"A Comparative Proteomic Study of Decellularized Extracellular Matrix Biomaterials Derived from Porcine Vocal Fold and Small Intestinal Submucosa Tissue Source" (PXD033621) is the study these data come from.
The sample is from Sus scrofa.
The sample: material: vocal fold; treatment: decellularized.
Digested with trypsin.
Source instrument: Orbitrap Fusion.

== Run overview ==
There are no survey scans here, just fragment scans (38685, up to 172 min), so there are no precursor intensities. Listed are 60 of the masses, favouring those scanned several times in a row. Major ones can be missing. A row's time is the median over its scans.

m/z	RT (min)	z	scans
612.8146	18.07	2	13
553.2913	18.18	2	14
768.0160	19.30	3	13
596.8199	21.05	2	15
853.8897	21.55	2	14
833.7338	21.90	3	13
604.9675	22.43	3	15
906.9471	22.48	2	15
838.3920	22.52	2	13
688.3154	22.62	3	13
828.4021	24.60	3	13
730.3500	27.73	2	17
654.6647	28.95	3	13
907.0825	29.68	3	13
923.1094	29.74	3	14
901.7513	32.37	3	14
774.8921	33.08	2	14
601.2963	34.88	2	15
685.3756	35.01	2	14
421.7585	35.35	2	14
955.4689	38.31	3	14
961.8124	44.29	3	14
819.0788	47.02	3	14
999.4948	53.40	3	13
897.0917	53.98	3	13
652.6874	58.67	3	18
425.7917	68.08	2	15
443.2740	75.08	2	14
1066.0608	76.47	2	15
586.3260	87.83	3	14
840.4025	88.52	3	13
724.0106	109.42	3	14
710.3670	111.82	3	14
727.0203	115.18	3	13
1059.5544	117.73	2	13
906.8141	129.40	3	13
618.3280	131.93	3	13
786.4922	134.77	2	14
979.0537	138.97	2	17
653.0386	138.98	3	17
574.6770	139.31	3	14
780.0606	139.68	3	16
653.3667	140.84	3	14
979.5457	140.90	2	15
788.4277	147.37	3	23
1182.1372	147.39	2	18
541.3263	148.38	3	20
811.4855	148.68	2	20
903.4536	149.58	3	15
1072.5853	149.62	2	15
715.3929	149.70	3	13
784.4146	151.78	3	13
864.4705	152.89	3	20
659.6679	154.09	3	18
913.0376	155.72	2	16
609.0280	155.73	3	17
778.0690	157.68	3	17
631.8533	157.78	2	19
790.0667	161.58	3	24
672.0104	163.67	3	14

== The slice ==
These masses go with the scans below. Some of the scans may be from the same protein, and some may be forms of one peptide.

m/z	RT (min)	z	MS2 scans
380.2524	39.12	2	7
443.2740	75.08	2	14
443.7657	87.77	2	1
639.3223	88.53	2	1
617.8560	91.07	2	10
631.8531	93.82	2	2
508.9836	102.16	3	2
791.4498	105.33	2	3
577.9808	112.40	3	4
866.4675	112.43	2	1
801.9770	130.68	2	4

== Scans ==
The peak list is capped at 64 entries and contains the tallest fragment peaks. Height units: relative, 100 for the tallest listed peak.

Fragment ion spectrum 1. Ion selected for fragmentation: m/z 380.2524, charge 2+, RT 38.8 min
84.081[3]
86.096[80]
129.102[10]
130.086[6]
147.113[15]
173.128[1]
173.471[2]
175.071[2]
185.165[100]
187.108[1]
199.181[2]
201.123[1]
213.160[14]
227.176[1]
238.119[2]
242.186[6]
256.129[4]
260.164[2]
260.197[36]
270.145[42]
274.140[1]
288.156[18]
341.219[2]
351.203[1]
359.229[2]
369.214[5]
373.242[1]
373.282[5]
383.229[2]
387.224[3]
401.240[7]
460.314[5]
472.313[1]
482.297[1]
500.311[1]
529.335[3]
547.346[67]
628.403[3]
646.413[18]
Ion assignments: 147.113 = y1, 260.197 = y2, 373.282 = y3, 460.314 = y4, 547.346 = y5, 646.413 = y6, 213.160 = b2, 387.224 = b4, 500.311 = b5, 129.102 = y1-H2O, 130.086 = y1-NH3, 242.186 = y2-H2O, 529.335 = y5-H2O, 628.403 = y6-H2O, 369.214 = b4-H2O, 482.297 = b5-H2O, 185.165 = a2, 359.229 = a4, 472.313 = a5, 173.128 = internal-SI-CO, 175.071 = internal-SS, 187.108 = internal-VS, 199.181 = internal-IL-CO, 201.123 = internal-SI, 227.176 = internal-IL, 256.129 = internal-VSS-H2O, 270.145 = internal-SSI-H2O, 274.140 = internal-VSS, 288.156 = internal-SSI, 401.240 = internal-SSIL, 84.081 = imm. K-NH3, 86.096 = imm. L/I
Candidate: LVSSILK
Confidence: 98%

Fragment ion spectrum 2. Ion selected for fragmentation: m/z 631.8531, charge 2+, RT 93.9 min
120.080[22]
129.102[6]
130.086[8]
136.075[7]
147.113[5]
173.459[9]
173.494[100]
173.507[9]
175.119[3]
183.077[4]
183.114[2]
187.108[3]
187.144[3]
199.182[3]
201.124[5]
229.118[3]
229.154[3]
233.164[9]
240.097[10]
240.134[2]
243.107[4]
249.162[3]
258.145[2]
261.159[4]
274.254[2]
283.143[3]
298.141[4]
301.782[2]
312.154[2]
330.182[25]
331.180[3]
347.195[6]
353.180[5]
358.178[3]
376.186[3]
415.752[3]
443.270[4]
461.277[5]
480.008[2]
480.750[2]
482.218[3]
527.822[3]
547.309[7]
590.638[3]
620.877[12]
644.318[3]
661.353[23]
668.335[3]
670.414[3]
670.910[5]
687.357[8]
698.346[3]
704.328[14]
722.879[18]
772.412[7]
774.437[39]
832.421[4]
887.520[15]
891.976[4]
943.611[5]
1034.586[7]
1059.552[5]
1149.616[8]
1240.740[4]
Ion assignments: 147.113 = y1, 347.195 = y3, 547.309 = y5, 661.353 = y6, 331.180 = y6++, 774.437 = y7, 887.520 = y8, 1034.586 = y9, 1149.616 = y10, 229.118 = b2, 376.186 = b3, 129.102 = y1-H2O, 130.086 = y1-NH3, 258.145 = y2-H2O, 358.178 = b3-H2O, 201.124 = a2, 120.080 = imm. F
Candidate: LS(+27.99)FLLNSIAEK
Confidence: 75%
Next best: (+27.99)-LSFLLNSIAEK (confidence 10%)

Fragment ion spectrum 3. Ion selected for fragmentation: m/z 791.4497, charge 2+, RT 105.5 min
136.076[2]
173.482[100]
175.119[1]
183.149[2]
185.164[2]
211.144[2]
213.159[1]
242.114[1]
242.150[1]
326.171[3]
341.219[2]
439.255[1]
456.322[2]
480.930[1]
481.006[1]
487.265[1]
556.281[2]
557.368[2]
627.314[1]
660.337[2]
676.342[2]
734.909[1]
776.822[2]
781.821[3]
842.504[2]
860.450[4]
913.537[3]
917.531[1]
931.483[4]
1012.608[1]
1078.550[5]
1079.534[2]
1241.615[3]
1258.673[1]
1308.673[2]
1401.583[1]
Ion assignments: 456.322 = y4, 557.368 = y5, 842.504 = y8, 913.537 = y9, 1012.608 = y10, 1258.673 = y12, 734.909 = y14++, 211.144 = b2, 439.255 = b4, 183.149 = a2
Candidate: IPLDMVAGLN(+0.98)TPLVK
Confidence: 85%
Next best: another sequence or form (confidence 15%)

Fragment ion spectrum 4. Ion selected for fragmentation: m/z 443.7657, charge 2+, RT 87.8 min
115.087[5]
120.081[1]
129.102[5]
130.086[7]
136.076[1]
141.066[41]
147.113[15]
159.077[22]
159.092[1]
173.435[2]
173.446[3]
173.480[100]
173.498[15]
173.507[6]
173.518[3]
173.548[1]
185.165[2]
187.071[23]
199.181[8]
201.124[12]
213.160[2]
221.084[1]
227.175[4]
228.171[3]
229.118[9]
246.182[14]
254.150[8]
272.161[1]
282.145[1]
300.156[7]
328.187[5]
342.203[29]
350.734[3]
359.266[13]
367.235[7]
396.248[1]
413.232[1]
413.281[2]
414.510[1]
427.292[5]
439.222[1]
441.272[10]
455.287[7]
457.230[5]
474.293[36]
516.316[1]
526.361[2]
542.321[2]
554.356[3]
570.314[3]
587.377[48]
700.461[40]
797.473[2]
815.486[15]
Ion assignments: 147.113 = y1, 246.182 = y2, 359.266 = y3, 474.293 = y4, 587.377 = y5, 700.461 = y6, 350.734 = y6++, 815.486 = y7, 187.071 = b2, 300.156 = b3, 129.102 = y1-H2O, 130.086 = y1-NH3, 228.171 = y2-H2O, 797.473 = y7-H2O, 282.145 = b3-H2O, 159.077 = a2, 272.161 = a3, 185.165 = internal-LV-CO, 199.181 = internal-LL-CO, 201.124 = internal-DL-CO, 213.160 = internal-LV, 227.175 = internal-LL, 229.118 = internal-DL, 328.187 = internal-N(+0.98)LV, 342.203 = internal-DLL, 441.272 = internal-LN(+0.98)LV, 455.287 = internal-LLN(+0.98)L, 457.230 = internal-DLLN(+0.98)
Candidate: ADLLN(+0.98)LVK
Confidence: 99%

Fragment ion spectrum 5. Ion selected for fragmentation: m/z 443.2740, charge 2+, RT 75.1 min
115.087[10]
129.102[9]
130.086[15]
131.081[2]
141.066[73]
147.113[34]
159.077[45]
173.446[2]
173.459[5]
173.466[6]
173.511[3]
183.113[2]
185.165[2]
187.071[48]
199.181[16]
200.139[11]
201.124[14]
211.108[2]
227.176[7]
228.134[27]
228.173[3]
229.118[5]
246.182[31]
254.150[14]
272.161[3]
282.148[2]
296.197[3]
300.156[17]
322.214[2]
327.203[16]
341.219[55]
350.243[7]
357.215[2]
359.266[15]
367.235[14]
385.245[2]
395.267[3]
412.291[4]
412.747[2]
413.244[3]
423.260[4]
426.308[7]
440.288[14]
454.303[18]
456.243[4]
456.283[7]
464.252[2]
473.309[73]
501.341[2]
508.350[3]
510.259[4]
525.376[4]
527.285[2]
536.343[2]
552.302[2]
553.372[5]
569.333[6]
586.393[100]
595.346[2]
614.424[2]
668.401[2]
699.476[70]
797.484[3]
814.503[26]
Against scan 4, this peptide measures about 0.98 Da lighter. The peaks in common include scan 4's b2, b3, y1, y2 and y3. Moved by the same mass, divided by the ion's charge: scan 4's y4 to 473.309, y5 to 586.393, y6 to 699.476, y6++ to 350.243, y7 to 814.503.
Ion assignments: 147.113 = y1, 246.182 = y2, 359.266 = y3, 473.309 = y4, 586.393 = y5, 699.476 = y6, 350.243 = y6++, 814.503 = y7, 187.071 = b2, 300.156 = b3, 413.244 = b4, 527.285 = b5, 129.102 = y1-H2O, 130.086 = y1-NH3, 228.173 = y2-H2O, 456.283 = y4-NH3, 797.484 = y7-NH3, 282.148 = b3-H2O, 510.259 = b5-NH3, 159.077 = a2, 272.161 = a3, 385.245 = a4, 199.181 = internal-LL-CO, 200.139 = internal-LN-CO, 201.124 = internal-DL-CO, 227.176 = internal-LL, 228.134 = internal-LN, 229.118 = internal-DL, 327.203 = internal-NLV, 341.219 = internal-LLN, 440.288 = internal-LNLV, 454.303 = internal-LLNL, 456.243 = internal-DLLN
Candidate: ADLLNLVK
Confidence: 99%

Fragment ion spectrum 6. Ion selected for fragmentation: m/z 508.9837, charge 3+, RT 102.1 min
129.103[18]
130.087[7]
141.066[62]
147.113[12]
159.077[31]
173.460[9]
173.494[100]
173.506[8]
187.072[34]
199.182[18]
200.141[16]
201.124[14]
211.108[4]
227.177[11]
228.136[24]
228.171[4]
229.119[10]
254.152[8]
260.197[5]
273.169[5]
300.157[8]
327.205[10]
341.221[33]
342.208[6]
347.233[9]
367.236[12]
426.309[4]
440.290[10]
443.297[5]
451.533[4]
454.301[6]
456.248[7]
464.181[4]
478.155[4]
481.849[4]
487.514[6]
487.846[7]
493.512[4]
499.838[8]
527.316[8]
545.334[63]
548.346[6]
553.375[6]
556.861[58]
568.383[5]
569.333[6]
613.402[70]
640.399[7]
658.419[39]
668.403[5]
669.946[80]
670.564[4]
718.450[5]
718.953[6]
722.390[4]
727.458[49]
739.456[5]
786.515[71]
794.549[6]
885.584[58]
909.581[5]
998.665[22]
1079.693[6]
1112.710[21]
Compared with scan 5, this peptide measures about 639.40 Da heavier. The peaks in common include that scan's b2, b3 and y1. Shifted by that mass, divided by the ion's charge: scan 5's y2 to 885.584 (y8 here), y3 to 998.665 (y9 here), y4 to 1112.710 (y10 here), y6++ to 669.946 (y12++ here).
Ion assignments: 147.113 = y1, 260.197 = y2, 347.233 = y3, 545.334 = y5, 273.169 = y5++, 658.419 = y6, 786.515 = y7, 885.584 = y8, 443.297 = y8++, 998.665 = y9, 499.838 = y9++, 1112.710 = y10, 556.861 = y10++, 613.402 = y11++, 669.946 = y12++, 727.458 = y13++, 187.072 = b2, 300.157 = b3, 129.103 = y1-H2O, 130.087 = y1-NH3, 527.316 = y5-H2O, 548.346 = y10-NH3++, 718.450 = y13-H2O++, 718.953 = y13-NH3++, 159.077 = a2, 199.182 = internal-LL-CO, 200.141 = internal-LN-CO, 201.124 = internal-SL, 227.177 = internal-LL, 228.136 = internal-LN, 228.171 = internal-VK, 229.119 = internal-DL, 327.205 = internal-NLV, 341.221 = internal-LLN, 440.290 = internal-LNLV, 456.248 = internal-DLLN
Candidate: ADLLNLVKLPTSLK
Confidence: 99%

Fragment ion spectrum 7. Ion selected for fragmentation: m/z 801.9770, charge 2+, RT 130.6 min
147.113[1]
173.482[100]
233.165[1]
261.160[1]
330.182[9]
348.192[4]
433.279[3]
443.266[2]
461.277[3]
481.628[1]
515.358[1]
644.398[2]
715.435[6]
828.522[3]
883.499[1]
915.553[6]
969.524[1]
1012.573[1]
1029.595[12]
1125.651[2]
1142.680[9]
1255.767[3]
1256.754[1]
Ion assignments: 147.113 = y1, 515.358 = y4, 644.398 = y5, 715.435 = y6, 828.522 = y7, 915.553 = y8, 1029.595 = y9, 1142.680 = y10, 1255.767 = y11, 348.192 = b3, 461.277 = b4, 1012.573 = y9-NH3, 1125.651 = y10-NH3, 330.182 = b3-H2O, 443.266 = b4-H2O, 433.279 = a4
Candidate: LSFLLNSIAEK(+27.99)VIK
Confidence: 90%

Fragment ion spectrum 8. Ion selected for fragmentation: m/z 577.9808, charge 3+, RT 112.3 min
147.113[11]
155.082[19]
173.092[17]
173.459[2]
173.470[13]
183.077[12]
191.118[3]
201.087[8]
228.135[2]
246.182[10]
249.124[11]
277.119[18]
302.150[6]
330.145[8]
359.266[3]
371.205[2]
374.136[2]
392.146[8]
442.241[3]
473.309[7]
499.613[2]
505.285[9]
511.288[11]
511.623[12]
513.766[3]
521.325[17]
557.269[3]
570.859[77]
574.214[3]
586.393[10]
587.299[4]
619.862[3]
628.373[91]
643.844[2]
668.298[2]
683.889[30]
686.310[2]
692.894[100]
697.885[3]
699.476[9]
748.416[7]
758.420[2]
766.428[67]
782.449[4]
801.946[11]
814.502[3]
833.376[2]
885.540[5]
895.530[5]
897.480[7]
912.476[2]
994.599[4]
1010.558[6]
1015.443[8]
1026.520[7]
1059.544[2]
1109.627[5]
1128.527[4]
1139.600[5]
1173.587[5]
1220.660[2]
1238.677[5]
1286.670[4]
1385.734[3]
Against scan 5, the neutral mass is about 846.39 Da heavier. Recurring here: scan 5's y1, y2, y3, y4, y5, y6 and y7.
Ion assignments: 147.113 = y1, 246.182 = y2, 359.266 = y3, 473.309 = y4, 586.393 = y5, 699.476 = y6, 814.502 = y7, 885.540 = y8, 521.325 = y9++, 570.859 = y10++, 628.373 = y11++, 692.894 = y12++, 766.428 = y13++, 511.288 = y13+++, 801.946 = y14++, 201.087 = b2, 619.862 = y11-NH3++, 683.889 = y12-H2O++, 183.077 = b2-H2O, 330.145 = b3-H2O, 574.214 = b5-H2O, 1015.443 = b9-H2O, 1128.527 = b10-H2O, 173.092 = a2, 228.135 = internal-LN, 249.124 = internal-FE-CO, 277.119 = internal-FE, 371.205 = internal-DVR, 374.136 = internal-FED-H2O, 392.146 = internal-FED, 442.241 = internal-DVRA, 511.623 = y13+++ M+1
Candidate: EAFEDVRADLLNLVK
Confidence: 99%

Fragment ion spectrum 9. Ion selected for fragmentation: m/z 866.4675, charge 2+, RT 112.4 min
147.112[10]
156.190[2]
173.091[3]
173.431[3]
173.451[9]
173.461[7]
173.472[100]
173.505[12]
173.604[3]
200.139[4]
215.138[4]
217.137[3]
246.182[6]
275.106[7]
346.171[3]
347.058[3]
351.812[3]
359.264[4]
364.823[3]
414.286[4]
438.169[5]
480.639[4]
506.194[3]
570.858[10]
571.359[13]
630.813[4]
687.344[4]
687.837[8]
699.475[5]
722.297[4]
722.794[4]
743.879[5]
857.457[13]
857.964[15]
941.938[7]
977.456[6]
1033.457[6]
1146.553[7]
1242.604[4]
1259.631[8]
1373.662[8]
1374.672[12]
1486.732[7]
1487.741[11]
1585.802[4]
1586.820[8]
Same neutral mass as scan 8, in a different charge state and at about the same time. Shared peaks include scan 8's y1, y2, y3, y6 and y10++.
Ion assignments: 147.112 = y1, 246.182 = y2, 359.264 = y3, 699.475 = y6, 570.858 = y10++, 1033.457 = b9, 1146.553 = b10, 1259.631 = b11, 1373.662 = b12, 687.344 = b12++, 1486.732 = b13, 743.879 = b13++, 1585.802 = b14, 1242.604 = b11-NH3, 173.091 = a2, 857.457 = parent-H2O++, 857.964 = parent-NH3++, 571.359 = y10++ M+1, 1374.672 = b12 M+1, 1487.741 = b13 M+1
Candidate: EAFEDVRADLLNLVK
Confidence: 99%

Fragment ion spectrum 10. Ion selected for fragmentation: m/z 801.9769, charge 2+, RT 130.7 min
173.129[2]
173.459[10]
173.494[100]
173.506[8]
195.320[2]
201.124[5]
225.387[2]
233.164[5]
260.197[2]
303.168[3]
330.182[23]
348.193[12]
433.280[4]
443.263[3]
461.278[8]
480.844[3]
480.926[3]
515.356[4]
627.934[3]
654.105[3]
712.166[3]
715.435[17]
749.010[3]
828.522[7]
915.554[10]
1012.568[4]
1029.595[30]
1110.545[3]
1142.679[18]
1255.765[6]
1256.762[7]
The same precursor as scan 7 and at about the same time. The peaks in common include scan 7's b4, y4, y6, y7, y8, y9, y10 and y11.
Ion assignments: 260.197 = y2, 515.356 = y4, 715.435 = y6, 828.522 = y7, 915.554 = y8, 1029.595 = y9, 1142.679 = y10, 1255.765 = y11, 201.124 = b2, 348.193 = b3, 461.278 = b4, 1012.568 = y9-NH3, 330.182 = b3-H2O, 443.263 = b4-H2O, 173.129 = a2, 433.280 = a4, 1256.762 = y11 M+1
Candidate: LSFLLNSIAEK(+27.99)VIK
Confidence: 90%

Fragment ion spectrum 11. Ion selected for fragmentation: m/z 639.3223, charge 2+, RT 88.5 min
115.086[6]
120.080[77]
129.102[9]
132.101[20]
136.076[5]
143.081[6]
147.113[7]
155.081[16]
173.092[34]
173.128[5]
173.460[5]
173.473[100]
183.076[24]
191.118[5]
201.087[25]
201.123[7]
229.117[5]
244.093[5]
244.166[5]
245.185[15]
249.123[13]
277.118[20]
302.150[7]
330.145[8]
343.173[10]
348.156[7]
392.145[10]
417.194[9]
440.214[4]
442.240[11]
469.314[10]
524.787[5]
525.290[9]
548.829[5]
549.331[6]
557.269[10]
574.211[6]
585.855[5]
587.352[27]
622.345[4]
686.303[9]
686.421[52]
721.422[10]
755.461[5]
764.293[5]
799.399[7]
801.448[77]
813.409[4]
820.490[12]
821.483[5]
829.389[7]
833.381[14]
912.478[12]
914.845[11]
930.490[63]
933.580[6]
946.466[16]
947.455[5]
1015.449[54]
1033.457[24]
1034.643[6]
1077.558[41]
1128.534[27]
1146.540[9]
Against scan 9, this peptide measures about 454.29 Da lighter. The peaks in common include that scan's b9 and b10. Shifted by that mass: that scan's y6 to 245.185 (y2 here).
Ion assignments: 132.101 = y1, 245.185 = y2, 587.352 = y5, 686.421 = y6, 801.448 = y7, 930.490 = y8, 1077.558 = y9, 201.087 = b2, 348.156 = b3, 1033.457 = b9, 1146.540 = b10, 912.478 = y8-H2O, 183.076 = b2-H2O, 330.145 = b3-H2O, 574.211 = b5-H2O, 829.389 = b7-H2O, 1015.449 = b9-H2O, 1128.534 = b10-H2O, 173.092 = a2, 201.123 = internal-DL-CO, 229.117 = internal-DL, 249.123 = internal-FE-CO, 277.118 = internal-FE, 343.173 = internal-RAD, 392.145 = internal-FED, 442.240 = internal-DVRA, 120.080 = imm. F
Candidate: EAFEDVRADLL
Confidence: 99%

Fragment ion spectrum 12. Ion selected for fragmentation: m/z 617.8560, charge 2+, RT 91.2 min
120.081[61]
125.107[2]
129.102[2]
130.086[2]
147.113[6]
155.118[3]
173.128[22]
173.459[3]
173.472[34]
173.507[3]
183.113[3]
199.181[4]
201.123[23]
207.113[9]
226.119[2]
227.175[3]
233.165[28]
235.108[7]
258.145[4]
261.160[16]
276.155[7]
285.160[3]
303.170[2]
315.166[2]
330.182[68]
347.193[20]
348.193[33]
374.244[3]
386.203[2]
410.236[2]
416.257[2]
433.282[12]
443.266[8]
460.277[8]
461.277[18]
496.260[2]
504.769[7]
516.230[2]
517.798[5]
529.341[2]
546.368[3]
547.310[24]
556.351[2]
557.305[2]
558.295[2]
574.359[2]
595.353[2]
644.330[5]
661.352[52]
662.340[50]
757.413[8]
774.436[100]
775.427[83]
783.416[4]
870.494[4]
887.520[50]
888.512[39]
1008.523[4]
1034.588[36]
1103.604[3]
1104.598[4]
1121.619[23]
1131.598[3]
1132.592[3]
Against scan 10, the neutral mass is about 368.24 Da lighter. The peaks in common include that scan's b2, b3 and b4. Moved by the same mass: that scan's y4 to 147.113 (y1 here), y6 to 347.193 (y3 here), y7 to 460.277 (y4 here), y8 to 547.310 (y5 here), y9 to 661.352 (y6 here).
Ion assignments: 147.113 = y1, 276.155 = y2, 347.193 = y3, 460.277 = y4, 547.310 = y5, 661.352 = y6, 774.436 = y7, 887.520 = y8, 1034.588 = y9, 517.798 = y9++, 1121.619 = y10, 201.123 = b2, 348.193 = b3, 461.277 = b4, 574.359 = b5, 888.512 = b8, 129.102 = y1-H2O, 130.086 = y1-NH3, 258.145 = y2-H2O, 644.330 = y6-NH3, 1103.604 = y10-H2O, 1104.598 = y10-NH3, 183.113 = b2-H2O, 330.182 = b3-H2O, 443.266 = b4-H2O, 556.351 = b5-H2O, 173.128 = a2, 433.282 = a4, 546.368 = a5, 199.181 = internal-LL-CO, 207.113 = internal-SF-CO, 227.175 = internal-LL, 233.165 = internal-FL-CO, 235.108 = internal-SF, 261.160 = internal-FL, 315.166 = internal-LNS, 374.244 = internal-FLL, 386.203 = internal-NSIA, 120.081 = imm. F
Candidate: LSFLLNSIAEK
Confidence: 99%

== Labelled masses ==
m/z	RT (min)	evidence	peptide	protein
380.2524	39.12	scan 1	LVSSILK	BPIFB1
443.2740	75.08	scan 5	ADLLNLVK	BPIFB1
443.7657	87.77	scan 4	ADLLN(+0.98)LVK	BPIFB1
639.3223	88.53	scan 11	EAFEDVRADLL	BPIFB1
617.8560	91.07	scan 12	LSFLLNSIAEK	BPIFB1
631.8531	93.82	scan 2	LS(+27.99)FLLNSIAEK (site uncertain)	BPIFB1
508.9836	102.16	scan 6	ADLLNLVKLPTSLK	BPIFB1
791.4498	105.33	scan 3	IPLDMVAGLN(+0.98)TPLVK	BPIFB1
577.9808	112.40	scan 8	EAFEDVRADLLNLVK	BPIFB1
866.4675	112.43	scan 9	EAFEDVRADLLNLVK	BPIFB1
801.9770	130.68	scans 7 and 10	LSFLLNSIAEK(+27.99)VIK	BPIFB1

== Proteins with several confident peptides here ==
- Scans 1, 2, 3, 4, 5, 6, 7, 8, 9, 10, 11 and 12: 8 peptides of BPI fold containing family B member 1 (BPIFB1, A0A8D1KXC5). These scans cover residues 73-79, 109-123, 170-183 and 203-223 of its 472 residues.